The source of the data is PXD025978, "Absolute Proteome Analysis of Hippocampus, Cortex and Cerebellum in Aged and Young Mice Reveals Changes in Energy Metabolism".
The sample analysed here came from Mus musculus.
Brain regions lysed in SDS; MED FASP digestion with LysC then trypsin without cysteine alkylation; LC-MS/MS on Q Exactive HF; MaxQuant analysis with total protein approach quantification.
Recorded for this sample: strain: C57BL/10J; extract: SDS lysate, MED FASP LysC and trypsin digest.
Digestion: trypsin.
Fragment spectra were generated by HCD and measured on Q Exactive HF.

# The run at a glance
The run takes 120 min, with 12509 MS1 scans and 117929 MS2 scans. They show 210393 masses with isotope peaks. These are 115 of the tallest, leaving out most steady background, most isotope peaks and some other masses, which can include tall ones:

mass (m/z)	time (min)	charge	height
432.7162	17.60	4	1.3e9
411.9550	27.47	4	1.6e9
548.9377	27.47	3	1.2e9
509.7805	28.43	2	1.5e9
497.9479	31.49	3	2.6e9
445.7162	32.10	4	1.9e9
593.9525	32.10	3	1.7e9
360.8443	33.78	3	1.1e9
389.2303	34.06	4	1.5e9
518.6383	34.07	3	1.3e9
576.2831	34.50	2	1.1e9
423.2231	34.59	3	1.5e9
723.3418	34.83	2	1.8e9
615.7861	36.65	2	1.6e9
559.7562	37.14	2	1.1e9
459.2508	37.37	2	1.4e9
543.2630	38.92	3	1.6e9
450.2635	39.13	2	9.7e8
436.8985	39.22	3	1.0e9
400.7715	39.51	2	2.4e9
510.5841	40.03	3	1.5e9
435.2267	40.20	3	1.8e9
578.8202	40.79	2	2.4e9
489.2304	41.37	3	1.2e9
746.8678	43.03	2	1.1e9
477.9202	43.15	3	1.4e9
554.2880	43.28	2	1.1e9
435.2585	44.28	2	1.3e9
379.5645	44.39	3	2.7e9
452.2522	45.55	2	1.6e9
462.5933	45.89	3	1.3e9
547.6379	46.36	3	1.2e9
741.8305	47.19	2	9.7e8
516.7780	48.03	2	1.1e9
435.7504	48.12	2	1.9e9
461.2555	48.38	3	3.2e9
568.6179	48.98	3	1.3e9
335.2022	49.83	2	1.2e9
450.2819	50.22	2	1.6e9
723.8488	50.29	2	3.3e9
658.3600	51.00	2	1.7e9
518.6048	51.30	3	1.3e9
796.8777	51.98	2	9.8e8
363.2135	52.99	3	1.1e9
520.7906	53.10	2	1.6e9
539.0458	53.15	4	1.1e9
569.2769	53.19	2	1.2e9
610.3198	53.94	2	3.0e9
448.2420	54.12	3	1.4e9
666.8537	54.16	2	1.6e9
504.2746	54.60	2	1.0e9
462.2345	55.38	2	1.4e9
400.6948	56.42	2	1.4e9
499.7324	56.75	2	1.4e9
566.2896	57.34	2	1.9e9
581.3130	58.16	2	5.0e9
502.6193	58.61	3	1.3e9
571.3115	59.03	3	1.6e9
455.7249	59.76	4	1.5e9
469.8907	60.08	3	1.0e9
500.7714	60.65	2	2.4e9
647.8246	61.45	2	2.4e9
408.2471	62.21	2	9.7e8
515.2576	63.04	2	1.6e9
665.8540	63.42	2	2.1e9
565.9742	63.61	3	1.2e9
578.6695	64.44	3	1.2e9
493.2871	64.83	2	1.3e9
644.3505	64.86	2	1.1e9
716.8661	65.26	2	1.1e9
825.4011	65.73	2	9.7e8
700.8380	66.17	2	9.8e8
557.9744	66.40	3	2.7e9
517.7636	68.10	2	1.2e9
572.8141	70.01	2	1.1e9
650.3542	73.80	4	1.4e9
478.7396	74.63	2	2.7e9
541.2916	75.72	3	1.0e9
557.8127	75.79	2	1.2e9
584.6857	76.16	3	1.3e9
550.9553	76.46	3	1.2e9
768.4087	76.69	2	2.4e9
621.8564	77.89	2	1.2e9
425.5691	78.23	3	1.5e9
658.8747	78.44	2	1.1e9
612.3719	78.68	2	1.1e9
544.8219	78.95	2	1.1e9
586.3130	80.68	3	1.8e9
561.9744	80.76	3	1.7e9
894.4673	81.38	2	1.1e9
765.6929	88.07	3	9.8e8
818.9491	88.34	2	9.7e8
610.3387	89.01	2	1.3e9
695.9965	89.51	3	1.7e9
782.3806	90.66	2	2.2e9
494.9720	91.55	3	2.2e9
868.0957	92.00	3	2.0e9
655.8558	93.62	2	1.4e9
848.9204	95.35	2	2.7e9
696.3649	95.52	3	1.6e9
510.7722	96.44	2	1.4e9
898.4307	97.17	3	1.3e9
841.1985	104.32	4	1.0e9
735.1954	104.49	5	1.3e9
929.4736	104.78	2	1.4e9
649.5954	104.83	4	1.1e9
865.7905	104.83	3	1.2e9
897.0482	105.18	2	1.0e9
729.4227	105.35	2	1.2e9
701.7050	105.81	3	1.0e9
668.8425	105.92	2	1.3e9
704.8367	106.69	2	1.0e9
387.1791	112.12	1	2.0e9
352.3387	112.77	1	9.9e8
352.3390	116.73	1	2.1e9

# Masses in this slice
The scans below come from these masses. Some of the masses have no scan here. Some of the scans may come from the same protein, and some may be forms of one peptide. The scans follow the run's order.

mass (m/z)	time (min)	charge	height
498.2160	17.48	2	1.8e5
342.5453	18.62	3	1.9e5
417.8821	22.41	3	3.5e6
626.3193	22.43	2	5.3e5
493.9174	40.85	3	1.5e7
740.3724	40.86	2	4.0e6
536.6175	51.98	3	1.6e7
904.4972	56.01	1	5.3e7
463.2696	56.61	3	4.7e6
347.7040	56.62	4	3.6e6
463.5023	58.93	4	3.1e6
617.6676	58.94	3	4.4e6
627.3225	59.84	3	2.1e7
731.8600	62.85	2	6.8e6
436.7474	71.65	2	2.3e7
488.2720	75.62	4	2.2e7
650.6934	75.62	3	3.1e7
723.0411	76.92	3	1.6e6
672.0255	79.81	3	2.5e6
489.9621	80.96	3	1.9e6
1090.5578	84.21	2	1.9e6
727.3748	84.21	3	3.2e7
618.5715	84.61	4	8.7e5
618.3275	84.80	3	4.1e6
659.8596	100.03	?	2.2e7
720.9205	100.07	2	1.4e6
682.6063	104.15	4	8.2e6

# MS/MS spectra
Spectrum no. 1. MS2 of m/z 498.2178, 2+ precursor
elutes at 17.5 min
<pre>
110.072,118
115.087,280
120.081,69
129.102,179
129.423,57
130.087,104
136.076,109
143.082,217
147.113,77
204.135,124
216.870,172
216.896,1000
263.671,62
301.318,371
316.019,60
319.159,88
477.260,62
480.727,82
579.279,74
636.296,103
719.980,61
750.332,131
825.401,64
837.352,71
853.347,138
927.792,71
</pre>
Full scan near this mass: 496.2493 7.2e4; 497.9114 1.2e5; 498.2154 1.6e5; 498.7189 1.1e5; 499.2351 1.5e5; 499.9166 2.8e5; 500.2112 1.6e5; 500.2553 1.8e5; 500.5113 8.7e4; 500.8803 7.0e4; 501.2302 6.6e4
Fragment assignments:
- 115.087: a2
- 129.102: y1-H2O
- 130.087: y1-NH3
- 136.076: immonium Y
- 143.082: b2
- 147.113: y1
- 204.135: y2
- 319.159: y3
- 579.279: y5
- 636.296: y6
- 750.332: y7
- 853.347: y8
Candidates, best first:
1. AACNGPYDGK - near certain

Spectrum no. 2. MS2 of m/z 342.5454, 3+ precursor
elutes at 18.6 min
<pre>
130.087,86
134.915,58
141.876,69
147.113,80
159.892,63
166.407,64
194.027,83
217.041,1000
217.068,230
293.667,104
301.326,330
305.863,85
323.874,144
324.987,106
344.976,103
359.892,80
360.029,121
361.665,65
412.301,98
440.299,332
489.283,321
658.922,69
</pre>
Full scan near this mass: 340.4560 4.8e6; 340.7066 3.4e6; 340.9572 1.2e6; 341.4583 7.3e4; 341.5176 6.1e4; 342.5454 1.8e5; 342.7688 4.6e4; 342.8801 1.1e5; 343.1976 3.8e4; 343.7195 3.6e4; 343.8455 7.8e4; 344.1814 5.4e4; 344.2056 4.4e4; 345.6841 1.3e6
Fragment assignments:
- 293.667: y5++
- 412.301: a4
- 440.299: b4
- 489.283: y4
Candidates, best first:
1. GIRLPNISR - toss-up

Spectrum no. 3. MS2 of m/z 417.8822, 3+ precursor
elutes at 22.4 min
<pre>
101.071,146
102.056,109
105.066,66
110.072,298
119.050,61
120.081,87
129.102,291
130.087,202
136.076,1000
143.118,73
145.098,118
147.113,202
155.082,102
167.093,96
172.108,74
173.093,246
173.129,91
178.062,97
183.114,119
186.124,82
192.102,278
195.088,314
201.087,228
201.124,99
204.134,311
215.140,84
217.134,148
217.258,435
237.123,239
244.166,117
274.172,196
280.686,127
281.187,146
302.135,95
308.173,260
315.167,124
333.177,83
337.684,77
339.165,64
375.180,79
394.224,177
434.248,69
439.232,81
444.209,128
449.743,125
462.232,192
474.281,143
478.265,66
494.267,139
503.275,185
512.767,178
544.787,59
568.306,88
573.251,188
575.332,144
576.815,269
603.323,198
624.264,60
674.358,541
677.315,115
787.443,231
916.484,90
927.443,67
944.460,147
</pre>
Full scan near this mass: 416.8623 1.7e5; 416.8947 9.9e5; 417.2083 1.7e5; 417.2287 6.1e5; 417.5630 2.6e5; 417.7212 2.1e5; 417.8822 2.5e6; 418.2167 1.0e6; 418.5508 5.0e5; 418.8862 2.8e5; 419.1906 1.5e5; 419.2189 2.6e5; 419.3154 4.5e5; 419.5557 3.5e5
Fragment assignments:
- 102.056: immonium E
- 129.102: y1-H2O
- 130.087: y1-NH3
- 136.076: immonium Y
- 147.113: y1
- 172.108: y3-NH3++
- 186.124: y2-H2O
- 204.134: y2
- 237.123: a2
- 302.135: internal-TAE
- 337.684: y6++
- 394.224: y7++
- 449.743: y8-H2O++
- 474.281: y4
- 494.267: y9++
- 544.787: y10++
- 603.323: y5
- 674.358: y6
- 787.443: y7
- 916.484: y8
Candidates, best first:
1. YTAEIAENRGK - near certain

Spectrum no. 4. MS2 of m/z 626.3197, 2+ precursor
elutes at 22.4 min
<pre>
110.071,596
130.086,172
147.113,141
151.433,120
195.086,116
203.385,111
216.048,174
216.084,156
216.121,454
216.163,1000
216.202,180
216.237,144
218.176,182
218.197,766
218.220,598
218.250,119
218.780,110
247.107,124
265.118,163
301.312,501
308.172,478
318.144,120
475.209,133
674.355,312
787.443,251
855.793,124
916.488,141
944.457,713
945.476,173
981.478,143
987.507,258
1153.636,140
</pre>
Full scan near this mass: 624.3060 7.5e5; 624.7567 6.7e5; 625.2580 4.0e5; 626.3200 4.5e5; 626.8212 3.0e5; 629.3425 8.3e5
Same neutral mass as scan 3, at another charge and at about the same time. Recurring here: that scan's y1, y6, y7 and y8.
Fragment assignments:
- 130.086: y1-NH3
- 147.113: y1
- 247.107: b2-H2O
- 265.118: b2
- 318.144: b3-H2O
- 674.355: y6
- 787.443: y7
- 916.488: y8
- 987.507: y9
Candidates, best first:
1. YTAEIAENRGK - near certain

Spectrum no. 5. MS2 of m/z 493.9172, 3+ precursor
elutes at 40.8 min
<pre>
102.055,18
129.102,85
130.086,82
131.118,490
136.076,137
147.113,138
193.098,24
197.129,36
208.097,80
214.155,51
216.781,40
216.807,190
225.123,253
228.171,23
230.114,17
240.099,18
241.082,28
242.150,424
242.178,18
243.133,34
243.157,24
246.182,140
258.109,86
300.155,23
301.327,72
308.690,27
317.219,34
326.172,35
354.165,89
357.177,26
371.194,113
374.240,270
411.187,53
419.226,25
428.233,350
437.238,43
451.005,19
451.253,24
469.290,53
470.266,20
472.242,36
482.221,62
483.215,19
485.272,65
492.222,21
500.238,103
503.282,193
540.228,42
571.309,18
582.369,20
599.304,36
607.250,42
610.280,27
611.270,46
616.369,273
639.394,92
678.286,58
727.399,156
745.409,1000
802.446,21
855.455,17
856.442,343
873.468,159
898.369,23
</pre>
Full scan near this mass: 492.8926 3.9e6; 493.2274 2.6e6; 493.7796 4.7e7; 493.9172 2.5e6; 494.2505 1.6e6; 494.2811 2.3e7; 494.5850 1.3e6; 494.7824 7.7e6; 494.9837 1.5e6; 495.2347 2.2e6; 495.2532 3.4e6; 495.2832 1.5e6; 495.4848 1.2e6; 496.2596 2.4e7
Fragment assignments:
- 129.102: y1-H2O
- 130.086: y1-NH3
- 136.076: immonium Y
- 147.113: y1
- 469.290: b4
- 492.222: y4
- 582.369: b5
- 607.250: y5
- 639.394: b6
- 678.286: y6
- 802.446: b7
- 898.369: y8
Candidates, best first:
1. QRALLGYADNQCK - very likely

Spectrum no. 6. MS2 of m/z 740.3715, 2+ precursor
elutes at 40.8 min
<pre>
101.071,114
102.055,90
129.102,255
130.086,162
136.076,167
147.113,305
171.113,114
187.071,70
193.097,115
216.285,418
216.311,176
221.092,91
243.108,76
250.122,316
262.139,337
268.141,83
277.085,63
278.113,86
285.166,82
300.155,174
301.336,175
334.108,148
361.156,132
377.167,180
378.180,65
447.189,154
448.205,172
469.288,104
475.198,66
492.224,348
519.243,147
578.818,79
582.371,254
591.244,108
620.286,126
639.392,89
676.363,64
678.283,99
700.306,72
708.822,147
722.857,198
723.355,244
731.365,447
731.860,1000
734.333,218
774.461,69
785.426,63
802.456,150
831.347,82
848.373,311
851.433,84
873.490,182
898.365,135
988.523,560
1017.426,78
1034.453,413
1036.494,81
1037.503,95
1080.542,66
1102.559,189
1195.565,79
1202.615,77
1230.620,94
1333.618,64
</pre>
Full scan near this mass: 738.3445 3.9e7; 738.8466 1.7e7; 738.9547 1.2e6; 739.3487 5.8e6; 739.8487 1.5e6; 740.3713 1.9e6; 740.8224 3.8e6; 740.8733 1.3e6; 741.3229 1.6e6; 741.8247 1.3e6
The same neutral mass as scan 5, at another charge and at about the same time. The peaks in common include that scan's b4, b5, b6, b7, y1, y4, y6 and y8.
Fragment assignments:
- 101.071: a1
- 129.102: y1-H2O
- 130.086: y1-NH3
- 136.076: immonium Y
- 147.113: y1
- 187.071: internal-AD
- 193.097: internal-GY-CO
- 221.092: internal-GY
- 243.108: internal-NQ
- 250.122: y2
- 268.141: b2-NH3
- 285.166: b2
- 361.156: y3-NH3
- 378.180: y3
- 469.288: b4
- 475.198: y4-NH3
- 492.224: y4
- 582.371: b5
- 639.392: b6
- 678.283: y6
- 731.365: parent-H2O++
- 731.860: parent-NH3++
- 774.461: a7
- 785.426: b7-NH3
- 802.456: b7
- 873.490: b8
- 898.365: y8
- 988.523: b9
- 1102.559: b10
- 1195.565: y11
- 1230.620: b11
- 1333.618: b12
Candidates, best first:
1. QRALLGYADNQCK - near certain
Likely co-fragmented peptide: LGEM(ox)WNNTAADDK (2+), giving b2 171.113, y2 262.139, b3 300.155, y3 377.167, b4 447.189, y4 448.205, y5 519.243, y6 620.286, y7 734.333, y8 848.373, y9 1034.453

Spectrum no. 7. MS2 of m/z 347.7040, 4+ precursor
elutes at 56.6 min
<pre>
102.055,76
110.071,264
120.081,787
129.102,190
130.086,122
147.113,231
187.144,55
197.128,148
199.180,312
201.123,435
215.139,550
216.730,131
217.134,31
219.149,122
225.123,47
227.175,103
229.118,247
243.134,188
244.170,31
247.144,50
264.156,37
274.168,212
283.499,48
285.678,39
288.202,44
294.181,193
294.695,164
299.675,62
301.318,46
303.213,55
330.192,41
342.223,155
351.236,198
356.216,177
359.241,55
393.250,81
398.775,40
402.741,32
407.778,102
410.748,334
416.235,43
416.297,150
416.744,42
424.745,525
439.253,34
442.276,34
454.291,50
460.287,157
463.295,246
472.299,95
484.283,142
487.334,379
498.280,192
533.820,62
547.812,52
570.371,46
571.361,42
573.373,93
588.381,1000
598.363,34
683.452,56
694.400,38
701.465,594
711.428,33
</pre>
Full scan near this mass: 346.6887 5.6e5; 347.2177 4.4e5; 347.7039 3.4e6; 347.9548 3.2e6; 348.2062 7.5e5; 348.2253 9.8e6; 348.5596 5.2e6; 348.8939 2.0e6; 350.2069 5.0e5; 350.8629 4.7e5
Fragment assignments:
- 110.071: immonium H
- 120.081: immonium F
- 129.102: y1-H2O
- 130.086: y1-NH3
- 147.113: y1
- 197.128: y3++
- 264.156: b4++
- 283.499: b7+++
- 294.181: y2
- 299.675: b5++
- 356.216: b6++
- 393.250: y3
- 416.235: b7-NH3++
- 424.745: b7++
- 498.280: b8++
- 547.812: b9++
- 694.400: b6-NH3
- 711.428: b6
Candidates, best first:
1. (ac)-ATRRALHFVFK - near certain
Likely co-fragmented peptide: VEILTALRK (3+), giving b2 229.118, y2 303.213, y3 416.297, y4 487.334, y5 588.381, y6 701.465

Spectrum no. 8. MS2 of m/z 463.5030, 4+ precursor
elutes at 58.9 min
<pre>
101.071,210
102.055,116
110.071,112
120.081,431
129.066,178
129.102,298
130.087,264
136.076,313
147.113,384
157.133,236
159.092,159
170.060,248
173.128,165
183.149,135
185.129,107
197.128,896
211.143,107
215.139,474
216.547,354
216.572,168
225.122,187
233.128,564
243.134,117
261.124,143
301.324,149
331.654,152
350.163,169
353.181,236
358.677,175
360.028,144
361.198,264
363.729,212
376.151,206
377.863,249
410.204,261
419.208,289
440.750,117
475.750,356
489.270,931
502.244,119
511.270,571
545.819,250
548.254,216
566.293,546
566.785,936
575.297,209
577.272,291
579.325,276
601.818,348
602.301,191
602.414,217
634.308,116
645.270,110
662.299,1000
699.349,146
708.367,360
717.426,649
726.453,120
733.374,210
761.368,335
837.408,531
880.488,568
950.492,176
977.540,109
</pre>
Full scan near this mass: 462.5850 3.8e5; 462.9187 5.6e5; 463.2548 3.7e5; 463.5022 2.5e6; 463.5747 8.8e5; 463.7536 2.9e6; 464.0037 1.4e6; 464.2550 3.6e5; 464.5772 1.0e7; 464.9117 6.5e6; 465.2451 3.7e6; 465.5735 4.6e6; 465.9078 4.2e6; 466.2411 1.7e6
Fragment assignments:
- 129.102: y1-H2O
- 130.087: y1-NH3
- 136.076: immonium Y
- 147.113: y1
- 331.654: b5++
- 376.151: internal-PYD
- 440.750: y7++
- 489.270: y8++
- 545.819: y9++
- 548.254: b4
- 634.308: a5
- 645.270: b5-NH3
- 662.299: b5
- 717.426: y6
- 733.374: a6
- 761.368: b6
- 880.488: y7
- 977.540: y8
Candidates, best first:
1. NRYNNVLPYDISRVK - near certain

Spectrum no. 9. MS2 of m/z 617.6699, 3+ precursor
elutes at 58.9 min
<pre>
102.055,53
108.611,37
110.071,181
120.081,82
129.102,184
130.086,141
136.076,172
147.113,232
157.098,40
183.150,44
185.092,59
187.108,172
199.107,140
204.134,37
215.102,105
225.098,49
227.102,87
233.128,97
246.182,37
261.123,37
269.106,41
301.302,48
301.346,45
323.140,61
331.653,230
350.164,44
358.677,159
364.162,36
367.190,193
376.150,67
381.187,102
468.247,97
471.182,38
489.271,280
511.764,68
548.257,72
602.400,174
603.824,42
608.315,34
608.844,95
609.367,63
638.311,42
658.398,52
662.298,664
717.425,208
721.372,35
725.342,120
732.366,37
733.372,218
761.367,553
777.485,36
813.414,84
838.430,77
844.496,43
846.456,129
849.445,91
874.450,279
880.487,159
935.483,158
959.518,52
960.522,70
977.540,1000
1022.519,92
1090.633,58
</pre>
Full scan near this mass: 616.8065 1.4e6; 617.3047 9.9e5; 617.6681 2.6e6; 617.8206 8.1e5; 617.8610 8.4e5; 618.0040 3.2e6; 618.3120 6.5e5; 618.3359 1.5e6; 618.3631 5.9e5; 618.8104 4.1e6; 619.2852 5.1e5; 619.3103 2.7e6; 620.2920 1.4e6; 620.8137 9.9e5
The same neutral mass as scan 8, at another charge and at about the same time. Shared peaks include scan 8's b5, b5++, b6, y1, y6, y7, y8 and y8++.
Fragment assignments:
- 129.102: y1-H2O
- 130.086: y1-NH3
- 136.076: immonium Y
- 147.113: y1
- 233.128: internal-PY-CO
- 246.182: y2
- 261.123: internal-PY
- 323.140: b5-NH3++
- 331.653: b5++
- 376.150: internal-PYD
- 381.187: b6++
- 489.271: y8++
- 548.257: b4
- 602.400: y5
- 662.298: b5
- 717.425: y6
- 732.366: internal-PYDISR
- 733.372: a6
- 761.367: b6
- 846.456: a7
- 874.450: b7
- 880.487: y7
- 960.522: y8-NH3
- 977.540: y8
- 1090.633: y9
Candidates, best first:
1. NRYNNVLPYDISRVK - near certain

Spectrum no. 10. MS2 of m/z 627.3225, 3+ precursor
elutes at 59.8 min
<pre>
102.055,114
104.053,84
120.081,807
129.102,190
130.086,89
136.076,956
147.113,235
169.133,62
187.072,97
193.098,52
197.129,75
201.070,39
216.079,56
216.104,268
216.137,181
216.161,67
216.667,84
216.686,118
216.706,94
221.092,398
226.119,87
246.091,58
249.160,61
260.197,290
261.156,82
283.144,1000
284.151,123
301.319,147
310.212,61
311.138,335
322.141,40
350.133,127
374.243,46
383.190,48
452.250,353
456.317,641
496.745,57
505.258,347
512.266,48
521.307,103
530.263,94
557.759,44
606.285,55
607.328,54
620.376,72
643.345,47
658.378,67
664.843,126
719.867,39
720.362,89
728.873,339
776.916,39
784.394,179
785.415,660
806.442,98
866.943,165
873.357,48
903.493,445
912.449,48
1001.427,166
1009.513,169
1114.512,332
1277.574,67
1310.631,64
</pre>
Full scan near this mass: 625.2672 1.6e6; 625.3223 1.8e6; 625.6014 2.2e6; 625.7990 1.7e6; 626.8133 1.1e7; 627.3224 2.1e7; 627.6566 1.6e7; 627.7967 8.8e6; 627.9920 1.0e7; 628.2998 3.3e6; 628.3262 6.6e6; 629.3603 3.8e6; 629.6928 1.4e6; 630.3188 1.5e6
Fragment assignments:
- 120.081: immonium F
- 129.102: y1-H2O
- 130.086: y1-NH3
- 136.076: immonium Y
- 147.113: y1
- 169.133: internal-PV-CO
- 197.129: internal-PV
- 260.197: y2
- 283.144: a2
- 310.212: internal-PVL
- 311.138: b2
- 456.317: y4
- 607.328: y11++
- 658.378: y6
- 664.843: y12++
- 719.867: y13-H2O++
- 720.362: y13-NH3++
- 728.873: y13++
- 785.415: y14++
- 866.943: y15++
Candidates, best first:
1. FYLQDRSPSQSDPVLK - near certain

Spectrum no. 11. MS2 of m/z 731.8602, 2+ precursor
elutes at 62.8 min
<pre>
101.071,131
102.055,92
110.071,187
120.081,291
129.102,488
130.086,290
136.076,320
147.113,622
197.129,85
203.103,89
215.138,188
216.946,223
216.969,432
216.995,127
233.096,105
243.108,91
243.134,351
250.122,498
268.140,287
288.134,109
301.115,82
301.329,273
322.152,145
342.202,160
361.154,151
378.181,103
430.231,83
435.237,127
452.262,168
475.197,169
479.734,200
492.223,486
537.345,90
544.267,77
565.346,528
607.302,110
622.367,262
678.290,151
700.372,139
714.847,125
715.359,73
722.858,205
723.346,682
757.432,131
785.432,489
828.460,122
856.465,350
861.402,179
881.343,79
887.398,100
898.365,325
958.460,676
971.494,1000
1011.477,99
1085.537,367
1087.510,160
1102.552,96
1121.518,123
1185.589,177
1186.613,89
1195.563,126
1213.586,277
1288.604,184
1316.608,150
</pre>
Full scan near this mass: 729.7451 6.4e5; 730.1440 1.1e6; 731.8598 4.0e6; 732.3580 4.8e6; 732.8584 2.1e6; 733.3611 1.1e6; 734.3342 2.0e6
Against scan 6, this peptide measures about 17.02 Da lighter. The peaks in common include scan 6's y1, y2, y3, y4, y6 and y8. Moved by the same mass: that scan's b2 to 268.140, b4 to 452.262, b5 to 565.346, b6 to 622.367, b7 to 785.432.
Fragment assignments:
- 101.071: immonium Q
- 129.102: y1-H2O
- 130.086: y1-NH3
- 136.076: immonium Y
- 147.113: y1
- 233.096: y2-NH3
- 243.108: internal-NQ
- 250.122: y2
- 268.140: b2
- 301.115: internal-ADN
- 322.152: b3-NH3
- 361.154: y3-NH3
- 378.181: y3
- 435.237: b4-NH3
- 452.262: b4
- 475.197: y4-NH3
- 492.223: y4
- 565.346: b5
- 607.302: b11++
- 622.367: b6
- 678.290: y6
- 722.858: parent-H2O++
- 723.346: parent-NH3++
- 757.432: a7
- 785.432: b7
- 856.465: b8
- 881.343: y8-NH3
- 898.365: y8
- 971.494: b9
- 1085.537: b10
- 1213.586: b11
- 1288.604: a12
- 1316.608: b12
Candidates, best first:
1. (pyro)-QRALLGYADNQCK - near certain

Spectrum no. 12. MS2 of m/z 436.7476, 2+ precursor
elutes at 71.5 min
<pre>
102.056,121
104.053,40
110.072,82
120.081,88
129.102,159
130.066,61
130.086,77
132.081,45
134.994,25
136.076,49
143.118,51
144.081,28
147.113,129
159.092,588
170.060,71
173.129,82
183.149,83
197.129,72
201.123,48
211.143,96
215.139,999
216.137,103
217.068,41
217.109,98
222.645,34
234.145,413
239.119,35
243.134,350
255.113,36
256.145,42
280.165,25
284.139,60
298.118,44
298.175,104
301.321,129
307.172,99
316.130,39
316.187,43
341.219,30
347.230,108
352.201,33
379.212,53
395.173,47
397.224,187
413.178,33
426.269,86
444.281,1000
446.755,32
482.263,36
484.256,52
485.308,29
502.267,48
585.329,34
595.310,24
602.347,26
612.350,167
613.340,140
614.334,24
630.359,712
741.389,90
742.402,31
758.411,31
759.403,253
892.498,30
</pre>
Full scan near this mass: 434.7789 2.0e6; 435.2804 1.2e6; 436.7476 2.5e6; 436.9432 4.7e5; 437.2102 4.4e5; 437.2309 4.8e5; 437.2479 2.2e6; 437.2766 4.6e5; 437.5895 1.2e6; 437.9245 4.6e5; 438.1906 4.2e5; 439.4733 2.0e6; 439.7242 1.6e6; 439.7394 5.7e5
Fragment assignments:
- 102.056: immonium E
- 129.102: y1-H2O
- 130.086: y1-NH3
- 147.113: y1
- 159.092: immonium W
- 173.129: internal-LS-CO
- 183.149: internal-PL-CO
- 201.123: internal-LS
- 211.143: internal-PL
- 215.139: a2
- 216.137: y2-H2O
- 222.645: y4++
- 234.145: y2
- 243.134: b2
- 256.145: internal-WP-CO
- 280.165: internal-PLS-H2O
- 284.139: internal-WP
- 298.118: internal-EW-H2O
- 298.175: internal-PLS
- 307.172: y5-NH3++
- 316.130: internal-EW
- 347.230: y3
- 397.224: internal-WPL
- 426.269: y4-H2O
- 444.281: y4
- 484.256: internal-WPLS
- 612.350: y5-H2O
- 613.340: y5-NH3
- 630.359: y5
- 741.389: y6-H2O
- 759.403: y6
Candidates, best first:
1. LEWPLSK - near certain

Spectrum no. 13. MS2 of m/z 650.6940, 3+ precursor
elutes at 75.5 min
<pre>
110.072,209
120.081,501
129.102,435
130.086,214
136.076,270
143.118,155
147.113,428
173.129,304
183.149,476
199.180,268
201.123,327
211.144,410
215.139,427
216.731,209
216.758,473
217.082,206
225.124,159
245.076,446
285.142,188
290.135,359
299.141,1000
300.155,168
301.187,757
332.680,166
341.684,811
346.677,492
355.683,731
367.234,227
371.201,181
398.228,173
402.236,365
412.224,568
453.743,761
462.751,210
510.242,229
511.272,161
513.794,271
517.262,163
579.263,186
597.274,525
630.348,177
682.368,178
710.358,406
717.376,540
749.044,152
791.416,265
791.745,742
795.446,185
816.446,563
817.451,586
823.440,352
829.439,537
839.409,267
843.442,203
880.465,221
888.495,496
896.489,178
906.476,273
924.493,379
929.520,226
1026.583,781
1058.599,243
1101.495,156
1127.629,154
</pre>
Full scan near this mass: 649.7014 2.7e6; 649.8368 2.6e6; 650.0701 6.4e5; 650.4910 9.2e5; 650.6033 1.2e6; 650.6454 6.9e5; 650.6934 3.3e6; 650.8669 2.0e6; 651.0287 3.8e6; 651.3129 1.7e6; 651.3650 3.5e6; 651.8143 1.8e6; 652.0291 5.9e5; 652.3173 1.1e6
Fragment assignments:
- 110.072: immonium H
- 129.102: y1-H2O
- 130.086: y1-NH3
- 147.113: y1
- 173.129: internal-SI-CO
- 183.149: internal-PL-CO
- 201.123: internal-SI
- 211.144: internal-PL
- 215.139: internal-LT
- 217.082: internal-ES
- 290.135: b5-H2O++
- 299.141: b5++
- 301.187: y3
- 346.677: b6-H2O++
- 355.683: b6++
- 402.236: y4
- 412.224: b7++
- 453.743: b8-H2O++
- 462.751: b8++
- 510.242: b4
- 511.272: b9++
- 513.794: y10++
- 517.262: y5
- 579.263: b5-H2O
- 597.274: b5
- 630.348: y6
- 710.358: b6
- 717.376: y7
- 795.446: a7
- 816.446: y8
- 823.440: b7
- 896.489: a8
- 906.476: b8-H2O
- 924.493: b8
- 1026.583: y10
- 1127.629: y11
Candidates, best first:
1. RESHSILTPLVSLDTPGK - near certain
Likely co-fragmented peptide: ELGIAGLYLHSK (2+), giving b3 300.155, y3 371.201, b8 817.451, y8 888.495, y10 1058.599

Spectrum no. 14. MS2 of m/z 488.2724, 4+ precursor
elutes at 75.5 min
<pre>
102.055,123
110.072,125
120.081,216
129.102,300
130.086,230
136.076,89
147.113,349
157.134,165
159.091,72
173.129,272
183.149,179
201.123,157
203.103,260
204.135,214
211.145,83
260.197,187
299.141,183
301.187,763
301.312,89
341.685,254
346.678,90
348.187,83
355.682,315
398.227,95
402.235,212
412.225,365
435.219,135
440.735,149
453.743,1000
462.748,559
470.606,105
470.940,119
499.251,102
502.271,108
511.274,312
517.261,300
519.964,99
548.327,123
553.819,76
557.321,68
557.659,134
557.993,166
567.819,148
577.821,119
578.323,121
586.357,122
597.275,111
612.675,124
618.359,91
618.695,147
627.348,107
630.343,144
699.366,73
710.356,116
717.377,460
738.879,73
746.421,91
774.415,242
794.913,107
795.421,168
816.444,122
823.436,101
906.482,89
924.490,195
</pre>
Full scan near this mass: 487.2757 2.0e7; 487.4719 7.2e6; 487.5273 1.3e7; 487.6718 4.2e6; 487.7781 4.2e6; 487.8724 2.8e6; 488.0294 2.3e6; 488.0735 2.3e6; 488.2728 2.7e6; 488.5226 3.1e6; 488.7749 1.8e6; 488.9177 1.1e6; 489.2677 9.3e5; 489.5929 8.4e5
The same neutral mass as scan 13, at another charge and at about the same time. Recurring here: scan 13's b9++, y1, y3, y4, y5, y6, y7 and y8.
Fragment assignments:
- 102.055: immonium E
- 110.072: immonium H
- 129.102: y1-H2O
- 130.086: y1-NH3
- 147.113: y1
- 173.129: internal-SI-CO
- 183.149: internal-PL-CO
- 201.123: internal-SI
- 204.135: y2
- 211.145: internal-PL
- 299.141: b5++
- 301.187: y3
- 346.678: b6-H2O++
- 355.682: b6++
- 402.235: y4
- 412.225: b7++
- 453.743: b8-H2O++
- 462.748: b8++
- 499.251: y5-H2O
- 502.271: b9-H2O++
- 511.274: b9++
- 517.261: y5
- 567.819: b10++
- 597.275: b5
- 630.343: y6
- 699.366: y7-H2O
- 710.356: b6
- 717.377: y7
- 816.444: y8
- 823.436: b7
- 906.482: b8-H2O
- 924.490: b8
Candidates, best first:
1. RESHSILTPLVSLDTPGK - near certain

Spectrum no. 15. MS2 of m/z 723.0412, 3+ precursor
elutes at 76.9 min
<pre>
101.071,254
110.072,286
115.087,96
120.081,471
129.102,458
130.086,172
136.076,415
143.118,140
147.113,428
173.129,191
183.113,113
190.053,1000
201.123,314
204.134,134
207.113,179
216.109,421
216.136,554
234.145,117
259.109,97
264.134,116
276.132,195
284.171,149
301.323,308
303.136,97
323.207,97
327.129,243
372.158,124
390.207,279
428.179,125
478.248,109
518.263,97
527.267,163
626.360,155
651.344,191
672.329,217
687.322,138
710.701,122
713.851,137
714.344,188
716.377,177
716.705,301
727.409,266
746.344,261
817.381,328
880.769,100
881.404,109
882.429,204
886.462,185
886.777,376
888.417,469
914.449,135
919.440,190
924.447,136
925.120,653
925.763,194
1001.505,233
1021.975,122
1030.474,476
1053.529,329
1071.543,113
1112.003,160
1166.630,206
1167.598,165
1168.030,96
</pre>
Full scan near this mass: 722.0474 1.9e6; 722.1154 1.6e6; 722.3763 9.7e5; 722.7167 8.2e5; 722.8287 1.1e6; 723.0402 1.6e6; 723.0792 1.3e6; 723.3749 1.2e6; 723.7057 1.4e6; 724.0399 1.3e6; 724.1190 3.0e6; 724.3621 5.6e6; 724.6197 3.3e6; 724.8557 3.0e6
Fragment assignments:
- 101.071: immonium Q
- 110.072: immonium H
- 120.081: immonium F
- 129.102: y1-H2O
- 130.086: y1-NH3
- 147.113: y1
- 207.113: y3++
- 276.132: internal-AGF
- 284.171: y2
- 327.129: internal-PND
- 428.179: internal-TPND
- 518.263: b9-H2O++
- 527.267: b9++
- 626.360: b5
- 672.329: y12++
- 727.409: b6
- 746.344: y6
- 817.381: y7
- 888.417: y8
- 1001.505: y9
- 1053.529: b9
- 1166.630: b10
Candidates, best first:
1. ERVLQTPNDLLAAGFEEHK - near certain

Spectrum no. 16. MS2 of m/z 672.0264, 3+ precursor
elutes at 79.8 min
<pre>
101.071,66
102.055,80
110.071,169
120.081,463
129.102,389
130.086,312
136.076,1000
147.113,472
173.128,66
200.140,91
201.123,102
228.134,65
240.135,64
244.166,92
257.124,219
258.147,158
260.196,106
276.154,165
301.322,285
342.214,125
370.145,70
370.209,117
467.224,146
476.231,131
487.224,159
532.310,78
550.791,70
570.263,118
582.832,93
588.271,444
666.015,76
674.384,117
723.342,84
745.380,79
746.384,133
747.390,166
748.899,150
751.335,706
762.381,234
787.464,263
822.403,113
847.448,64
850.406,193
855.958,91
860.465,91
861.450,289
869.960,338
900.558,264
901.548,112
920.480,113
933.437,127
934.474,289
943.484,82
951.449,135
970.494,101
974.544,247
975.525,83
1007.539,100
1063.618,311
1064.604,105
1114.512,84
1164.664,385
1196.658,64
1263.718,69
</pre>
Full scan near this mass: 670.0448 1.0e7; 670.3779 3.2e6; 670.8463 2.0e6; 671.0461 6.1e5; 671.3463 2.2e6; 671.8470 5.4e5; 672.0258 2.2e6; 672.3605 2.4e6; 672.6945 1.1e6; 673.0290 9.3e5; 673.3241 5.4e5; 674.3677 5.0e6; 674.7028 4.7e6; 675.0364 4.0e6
Fragment assignments:
- 102.055: immonium E
- 129.102: y1-H2O
- 130.086: y1-NH3
- 136.076: immonium Y
- 147.113: y1
- 173.128: internal-VT-CO
- 201.123: internal-VT
- 258.147: y2-H2O
- 276.154: y2
- 467.224: b9-H2O++
- 476.231: b9++
- 487.224: b5
- 532.310: y8++
- 570.263: b6-H2O
- 582.832: y9++
- 588.271: b6
- 666.015: parent-H2O+++
- 674.384: y5
- 723.342: a7
- 748.899: b13++
- 751.335: b7
- 787.464: y6
- 850.406: b8
- 861.450: b15-NH3++
- 869.960: b15++
- 900.558: y7
- 920.480: y16-H2O++
- 933.437: b9-H2O
- 934.474: b16++
- 951.449: b9
- 1063.618: y8
- 1114.512: b10
- 1164.664: y9
- 1263.718: y10
Candidates, best first:
1. RGASDTYVTYLIRIEEK - near certain

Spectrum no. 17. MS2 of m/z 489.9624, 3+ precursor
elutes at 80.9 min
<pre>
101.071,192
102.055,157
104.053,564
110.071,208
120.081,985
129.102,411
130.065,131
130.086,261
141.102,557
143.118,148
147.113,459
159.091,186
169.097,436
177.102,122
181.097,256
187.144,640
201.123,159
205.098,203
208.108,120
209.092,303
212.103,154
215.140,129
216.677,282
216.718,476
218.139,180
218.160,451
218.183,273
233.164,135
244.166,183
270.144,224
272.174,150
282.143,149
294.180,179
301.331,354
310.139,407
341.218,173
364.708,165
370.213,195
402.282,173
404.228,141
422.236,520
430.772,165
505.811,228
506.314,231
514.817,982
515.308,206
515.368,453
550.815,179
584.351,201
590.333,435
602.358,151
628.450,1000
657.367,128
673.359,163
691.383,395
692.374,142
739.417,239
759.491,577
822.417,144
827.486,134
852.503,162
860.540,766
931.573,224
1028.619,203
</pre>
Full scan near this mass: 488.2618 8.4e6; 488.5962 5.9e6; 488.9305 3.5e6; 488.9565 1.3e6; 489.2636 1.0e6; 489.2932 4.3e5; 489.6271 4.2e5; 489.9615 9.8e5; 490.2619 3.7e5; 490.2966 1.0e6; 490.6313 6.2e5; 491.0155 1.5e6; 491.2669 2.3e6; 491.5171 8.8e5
Fragment assignments:
- 101.071: a1
- 104.053: immonium M
- 129.102: y1-H2O
- 130.086: y1-NH3
- 141.102: internal-PA-CO
- 147.113: y1
- 169.097: internal-PA
- 187.144: internal-TL-CO
- 208.108: b2-H2O
- 209.092: b2-NH3
- 215.140: internal-TL
- 270.144: internal-PAT
- 310.139: b3-NH3
- 402.282: y3
- 422.236: b4-H2O
- 430.772: y7++
- 505.811: y9-H2O++
- 506.314: y9-H2O++ isotope
- 514.817: y9++
- 515.368: y4
- 590.333: b6-H2O
- 628.450: y5
- 691.383: b7-H2O
- 759.491: y6
- 822.417: b8-H2O
- 860.540: y7
- 931.573: y8
- 1028.619: y9
Candidates, best first:
1. QPTLPATMLIRVK - near certain

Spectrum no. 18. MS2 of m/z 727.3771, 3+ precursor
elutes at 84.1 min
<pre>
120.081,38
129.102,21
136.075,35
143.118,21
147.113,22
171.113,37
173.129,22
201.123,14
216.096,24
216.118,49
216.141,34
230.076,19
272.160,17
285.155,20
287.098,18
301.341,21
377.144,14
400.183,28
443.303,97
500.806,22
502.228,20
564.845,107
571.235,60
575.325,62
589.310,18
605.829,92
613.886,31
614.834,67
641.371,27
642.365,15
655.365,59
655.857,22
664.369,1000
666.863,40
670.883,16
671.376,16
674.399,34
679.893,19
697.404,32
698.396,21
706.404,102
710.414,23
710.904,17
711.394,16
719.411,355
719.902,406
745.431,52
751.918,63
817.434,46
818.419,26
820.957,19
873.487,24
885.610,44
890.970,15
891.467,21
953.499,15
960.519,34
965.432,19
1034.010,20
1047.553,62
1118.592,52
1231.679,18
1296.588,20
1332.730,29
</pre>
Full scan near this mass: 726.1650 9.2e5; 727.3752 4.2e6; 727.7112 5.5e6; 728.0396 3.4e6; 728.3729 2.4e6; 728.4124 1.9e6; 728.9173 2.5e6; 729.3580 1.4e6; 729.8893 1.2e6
Fragment assignments:
- 120.081: immonium F
- 129.102: y1-H2O
- 143.118: a2
- 147.113: y1
- 171.113: b2
- 285.155: b3
- 400.183: b4
- 575.325: y5
- 666.863: y13++
- 674.399: y6
- 745.431: y7
- 751.918: y15++
- 817.434: y16++
- 873.487: y8
- 890.970: y17++
- 891.467: y17++ isotope
- 960.519: y9
- 1034.010: y20++
- 1047.553: y10
- 1118.592: y11
- 1231.679: y12
- 1332.730: y13
Candidates, best first:
1. LGNDFMGITLASSQAVSNARK - near certain

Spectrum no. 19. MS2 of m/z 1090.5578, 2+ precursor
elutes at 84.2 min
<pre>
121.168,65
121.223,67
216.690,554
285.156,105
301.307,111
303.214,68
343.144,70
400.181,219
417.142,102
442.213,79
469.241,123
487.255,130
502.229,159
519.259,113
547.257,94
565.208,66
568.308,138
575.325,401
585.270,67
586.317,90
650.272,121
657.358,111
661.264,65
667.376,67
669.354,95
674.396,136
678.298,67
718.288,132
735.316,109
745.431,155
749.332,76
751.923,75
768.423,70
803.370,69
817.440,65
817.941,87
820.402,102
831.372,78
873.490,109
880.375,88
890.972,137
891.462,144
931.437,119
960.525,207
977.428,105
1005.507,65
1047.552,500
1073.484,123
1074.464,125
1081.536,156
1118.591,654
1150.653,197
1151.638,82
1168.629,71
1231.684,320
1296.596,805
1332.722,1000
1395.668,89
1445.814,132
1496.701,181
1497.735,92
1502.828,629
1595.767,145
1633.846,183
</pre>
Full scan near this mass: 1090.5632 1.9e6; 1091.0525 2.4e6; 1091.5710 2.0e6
Same neutral mass as scan 18, in a different charge state and at about the same time. Shared peaks include that scan's y9, y10, y11, y12, y13, y15++, y16++ and y17++.
Fragment assignments:
- 285.156: b3
- 303.214: y2
- 400.181: b4
- 519.259: a5
- 547.257: b5
- 575.325: y5
- 661.264: b6-NH3
- 674.396: y6
- 678.298: b6
- 718.288: b7-NH3
- 735.316: b7
- 745.431: y7
- 751.923: y15++
- 817.440: y16++
- 817.941: y16++ isotope
- 831.372: b8-NH3
- 873.490: y8
- 890.972: y17++
- 931.437: b9-H2O
- 960.525: y9
- 1005.507: y19++
- 1047.552: y10
- 1118.591: y11
- 1231.684: y12
- 1332.722: y13
- 1445.814: y14
- 1502.828: y15
Candidates, best first:
1. LGNDFMGITLASSQAVSNARK - near certain

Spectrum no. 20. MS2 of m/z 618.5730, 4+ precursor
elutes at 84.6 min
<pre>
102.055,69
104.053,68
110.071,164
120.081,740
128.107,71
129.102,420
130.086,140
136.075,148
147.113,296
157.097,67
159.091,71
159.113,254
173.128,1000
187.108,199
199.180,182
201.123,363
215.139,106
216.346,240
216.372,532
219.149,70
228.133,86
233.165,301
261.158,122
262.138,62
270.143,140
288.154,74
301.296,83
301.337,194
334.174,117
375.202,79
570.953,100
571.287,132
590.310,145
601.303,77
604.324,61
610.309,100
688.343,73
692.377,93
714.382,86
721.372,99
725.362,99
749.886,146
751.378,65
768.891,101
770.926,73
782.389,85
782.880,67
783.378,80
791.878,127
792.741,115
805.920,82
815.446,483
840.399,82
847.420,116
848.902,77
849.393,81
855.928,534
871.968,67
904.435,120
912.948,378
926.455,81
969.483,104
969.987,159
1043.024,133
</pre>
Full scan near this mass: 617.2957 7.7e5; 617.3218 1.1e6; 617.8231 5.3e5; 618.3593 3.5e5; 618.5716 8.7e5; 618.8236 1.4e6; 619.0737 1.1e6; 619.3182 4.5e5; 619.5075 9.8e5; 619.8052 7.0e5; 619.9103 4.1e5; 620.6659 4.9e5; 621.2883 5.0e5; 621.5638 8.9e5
Fragment assignments:
- 110.071: immonium H
- 120.081: immonium F
- 129.102: y1-H2O
- 130.086: y1-NH3
- 147.113: y1
- 159.113: internal-SV-CO
- 173.128: a2
- 187.108: internal-SV
- 201.123: b2
- 228.133: internal-IN
- 233.165: internal-FI-CO
- 261.158: internal-FI
- 262.138: y2
- 270.143: b3-H2O
- 288.154: b3
- 334.174: internal-SVF
- 375.202: internal-FIN
- 570.953: y14+++
- 571.287: y14+++ isotope
- 692.377: y11++
- 749.886: y12++
- 847.420: y14-NH3++
- 855.928: y14++
- 904.435: y15-NH3++
- 912.948: y15++
- 969.483: y16++
- 969.987: y16++ isotope
- 1043.024: y17++
Candidates, best first:
1. SISVFINPDDVTRPHFRIDDK - near certain

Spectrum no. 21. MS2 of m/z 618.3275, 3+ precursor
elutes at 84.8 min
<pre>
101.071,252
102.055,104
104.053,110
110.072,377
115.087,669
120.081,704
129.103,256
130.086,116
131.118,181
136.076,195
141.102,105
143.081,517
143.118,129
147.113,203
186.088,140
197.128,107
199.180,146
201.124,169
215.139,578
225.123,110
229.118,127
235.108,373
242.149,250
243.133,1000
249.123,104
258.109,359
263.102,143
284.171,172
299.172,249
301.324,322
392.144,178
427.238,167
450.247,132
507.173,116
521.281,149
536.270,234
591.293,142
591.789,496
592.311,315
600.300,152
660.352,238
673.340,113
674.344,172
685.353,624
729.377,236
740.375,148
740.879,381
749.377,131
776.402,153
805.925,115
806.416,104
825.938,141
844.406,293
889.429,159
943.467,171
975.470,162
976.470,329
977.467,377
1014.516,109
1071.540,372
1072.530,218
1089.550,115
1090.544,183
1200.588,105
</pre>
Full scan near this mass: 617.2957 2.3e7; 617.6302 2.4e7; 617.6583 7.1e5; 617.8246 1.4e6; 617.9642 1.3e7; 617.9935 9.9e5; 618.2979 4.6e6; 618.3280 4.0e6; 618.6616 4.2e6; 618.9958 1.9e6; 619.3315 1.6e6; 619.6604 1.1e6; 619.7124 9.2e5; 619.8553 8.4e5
Fragment assignments:
- 101.071: immonium Q
- 102.055: immonium E
- 110.072: immonium H
- 115.087: internal-AA-CO
- 120.081: immonium F
- 143.081: internal-AA
- 186.088: internal-QG
- 215.139: a2
- 225.123: b2-H2O
- 242.149: internal-LQ
- 243.133: b2
- 299.172: internal-LQG
- 450.247: y4
- 521.281: y5
- 536.270: y11++
- 591.293: y12-H2O++
- 591.789: y12-NH3++
- 592.311: y6
- 600.300: y12++
- 685.353: y14++
- 729.377: y7
- 740.375: y15-H2O++
- 740.879: y15-NH3++
- 749.377: y15++
- 805.925: y16++
- 844.406: y8
- 943.467: y9
- 1014.516: y10
- 1071.540: y11
Candidates, best first:
1. LELQGIQGAVDHAAAFGR - near certain

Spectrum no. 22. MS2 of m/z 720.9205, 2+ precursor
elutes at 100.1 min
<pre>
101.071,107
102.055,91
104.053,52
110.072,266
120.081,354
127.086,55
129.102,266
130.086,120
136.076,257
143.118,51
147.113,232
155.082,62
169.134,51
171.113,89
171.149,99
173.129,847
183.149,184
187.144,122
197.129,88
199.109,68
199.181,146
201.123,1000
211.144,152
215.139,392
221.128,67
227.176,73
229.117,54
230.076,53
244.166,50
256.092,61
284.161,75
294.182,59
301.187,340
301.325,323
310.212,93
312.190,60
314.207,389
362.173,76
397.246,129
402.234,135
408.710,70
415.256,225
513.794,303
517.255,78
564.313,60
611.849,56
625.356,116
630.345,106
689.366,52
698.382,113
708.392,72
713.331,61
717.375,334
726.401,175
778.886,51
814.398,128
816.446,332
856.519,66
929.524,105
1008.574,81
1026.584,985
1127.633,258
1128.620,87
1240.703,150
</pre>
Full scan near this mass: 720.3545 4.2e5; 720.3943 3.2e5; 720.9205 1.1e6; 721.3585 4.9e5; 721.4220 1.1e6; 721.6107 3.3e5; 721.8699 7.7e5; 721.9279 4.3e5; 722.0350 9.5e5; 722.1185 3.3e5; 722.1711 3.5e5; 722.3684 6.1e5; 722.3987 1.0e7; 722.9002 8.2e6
Relative to scan 13, the neutral mass is about 509.23 Da lighter. Shared peaks include that scan's y4, y5, y6, y7, y8, y10, y10++ and y11. Shifted by that mass: that scan's b6 to 201.123 (b2 here), b7 to 314.207 (b3 here), b8 to 415.256 (b4 here).
Fragment assignments:
- 127.086: internal-PG-CO
- 129.102: y1-H2O
- 130.086: y1-NH3
- 147.113: y1
- 155.082: internal-PG
- 171.113: internal-TP-CO
- 173.129: a2
- 183.149: internal-PL-CO
- 187.144: internal-LT-CO
- 197.129: internal-LT-H2O
- 199.109: internal-TP
- 199.181: internal-IL-CO
- 201.123: b2
- 211.144: internal-PL
- 215.139: internal-LT
- 227.176: internal-IL
- 229.117: internal-LD
- 284.161: y3-NH3
- 294.182: internal-LTP-H2O
- 301.187: y3
- 310.212: internal-PLV
- 312.190: internal-LTP
- 314.207: b3
- 397.246: b4-H2O
- 402.234: y4
- 415.256: b4
- 513.794: y10++
- 517.255: y5
- 564.313: y11++
- 611.849: y12-H2O++
- 625.356: internal-PLVSLD
- 630.345: y6
- 717.375: y7
- 816.446: y8
- 929.524: y9
- 1008.574: y10-H2O
- 1026.584: y10
- 1127.633: y11
- 1240.703: y12
Candidates, best first:
1. SILTPLVSLDTPGK - near certain

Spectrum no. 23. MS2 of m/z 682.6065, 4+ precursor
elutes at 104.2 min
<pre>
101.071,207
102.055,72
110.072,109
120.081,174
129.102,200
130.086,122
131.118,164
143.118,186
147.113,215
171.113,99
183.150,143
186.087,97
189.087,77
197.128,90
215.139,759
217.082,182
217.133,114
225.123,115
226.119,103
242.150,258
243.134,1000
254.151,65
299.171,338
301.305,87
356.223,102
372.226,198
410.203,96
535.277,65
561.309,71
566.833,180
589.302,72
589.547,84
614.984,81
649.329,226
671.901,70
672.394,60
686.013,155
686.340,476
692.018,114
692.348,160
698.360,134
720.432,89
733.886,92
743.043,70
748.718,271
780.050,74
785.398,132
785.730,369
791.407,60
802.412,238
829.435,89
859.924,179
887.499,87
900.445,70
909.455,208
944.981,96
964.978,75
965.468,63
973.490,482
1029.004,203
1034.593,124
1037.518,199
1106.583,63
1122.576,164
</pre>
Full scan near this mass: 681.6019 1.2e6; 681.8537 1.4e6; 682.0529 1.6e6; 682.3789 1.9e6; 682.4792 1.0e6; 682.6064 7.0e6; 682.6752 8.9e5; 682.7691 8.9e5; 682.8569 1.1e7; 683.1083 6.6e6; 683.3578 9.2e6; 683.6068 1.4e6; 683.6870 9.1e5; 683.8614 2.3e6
Relative to scan 21, this peptide measures about 874.44 Da heavier. Recurring here: scan 21's b2. Moved by the same mass, divided by the ion's charge: that scan's y11++ to 973.490 (y19++ here), y12++ to 1037.518 (y20++ here), y14++ to 1122.576 (y22++ here).
Fragment assignments:
- 101.071: immonium Q
- 102.055: immonium E
- 110.072: immonium H
- 120.081: immonium F
- 129.102: y1-H2O
- 130.086: y1-NH3
- 143.118: internal-GI-CO
- 147.113: y1
- 171.113: internal-GI
- 186.087: internal-QG
- 215.139: a2
- 225.123: b2-H2O
- 226.119: internal-PQ
- 242.150: internal-LQ
- 243.134: b2
- 299.171: internal-LQG
- 356.223: b3
- 372.226: y3
- 535.277: y15+++
- 649.329: y19+++
- 692.018: y20+++
- 692.348: y20+++ isotope
- 698.360: y13++
- 733.886: y14++
- 748.718: y22+++
- 791.407: y23+++
- 802.412: y15++
- 859.924: y16++
- 900.445: y17-H2O++
- 909.455: y17++
- 944.981: y18++
- 964.978: y19-NH3++
- 973.490: y19++
- 1029.004: y20-NH3++
- 1037.518: y20++
- 1106.583: y10
- 1122.576: y22++
Candidates, best first:
1. LELQGIQGAVDHAAAFGRIAFSCPQK - near certain

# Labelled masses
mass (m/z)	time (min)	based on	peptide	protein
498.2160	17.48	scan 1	AACNGPYDGK	Glod4
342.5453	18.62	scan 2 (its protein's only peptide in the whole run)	GIRLPNISR (uncertain)	Armcx1, if the peptide is right (rests on one peptide)
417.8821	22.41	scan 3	YTAEIAENRGK	Ptprj
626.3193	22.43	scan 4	YTAEIAENRGK	Ptprj
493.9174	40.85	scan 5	QRALLGYADNQCK	Glod4
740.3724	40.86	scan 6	QRALLGYADNQCK	Glod4
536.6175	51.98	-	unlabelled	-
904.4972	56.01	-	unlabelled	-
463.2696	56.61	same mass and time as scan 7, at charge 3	(ac)-ATRRALHFVFK	Glod4
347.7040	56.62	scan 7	(ac)-ATRRALHFVFK	Glod4
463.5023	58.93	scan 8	NRYNNVLPYDISRVK	Ptprj
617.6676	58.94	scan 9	NRYNNVLPYDISRVK	Ptprj
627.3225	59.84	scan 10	FYLQDRSPSQSDPVLK	Glod4
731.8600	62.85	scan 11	(pyro)-QRALLGYADNQCK	Glod4
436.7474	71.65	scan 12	LEWPLSK	Glod4
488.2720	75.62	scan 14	RESHSILTPLVSLDTPGK	Glod4
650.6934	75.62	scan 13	RESHSILTPLVSLDTPGK	Glod4
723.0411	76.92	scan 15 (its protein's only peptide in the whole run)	ERVLQTPNDLLAAGFEEHK	Otub2 (rests on one peptide)
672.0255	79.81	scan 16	RGASDTYVTYLIRIEEK	Ptprj
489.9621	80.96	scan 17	QPTLPATMLIRVK	Nup50
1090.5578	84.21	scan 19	LGNDFMGITLASSQAVSNARK	Glod4
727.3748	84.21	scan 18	LGNDFMGITLASSQAVSNARK	Glod4
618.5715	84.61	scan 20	SISVFINPDDVTRPHFRIDDK	Mb21d2
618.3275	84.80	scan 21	LELQGIQGAVDHAAAFGR	Glod4
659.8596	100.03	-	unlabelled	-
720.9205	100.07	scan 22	SILTPLVSLDTPGK	Glod4
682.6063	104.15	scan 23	LELQGIQGAVDHAAAFGRIAFSCPQK	Glod4

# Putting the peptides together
- Scans 1, 5, 6, 7, 10, 11, 12, 13, 14, 18, 19, 21, 22 and 23: 10 peptides of Glyoxalase domain-containing protein 4 (Glod4, Q9CPV4). These scans cover residues 2-12, 43-52, 82-109, 125-140, 171-209 and 220-237 of its 298 residues.
- Scans 3, 4, 8, 9 and 16: 3 peptides of Receptor-type tyrosine-protein phosphatase eta (Ptprj, Q64455). These scans cover residues 777-793 and 959-984 of its 1238 residues.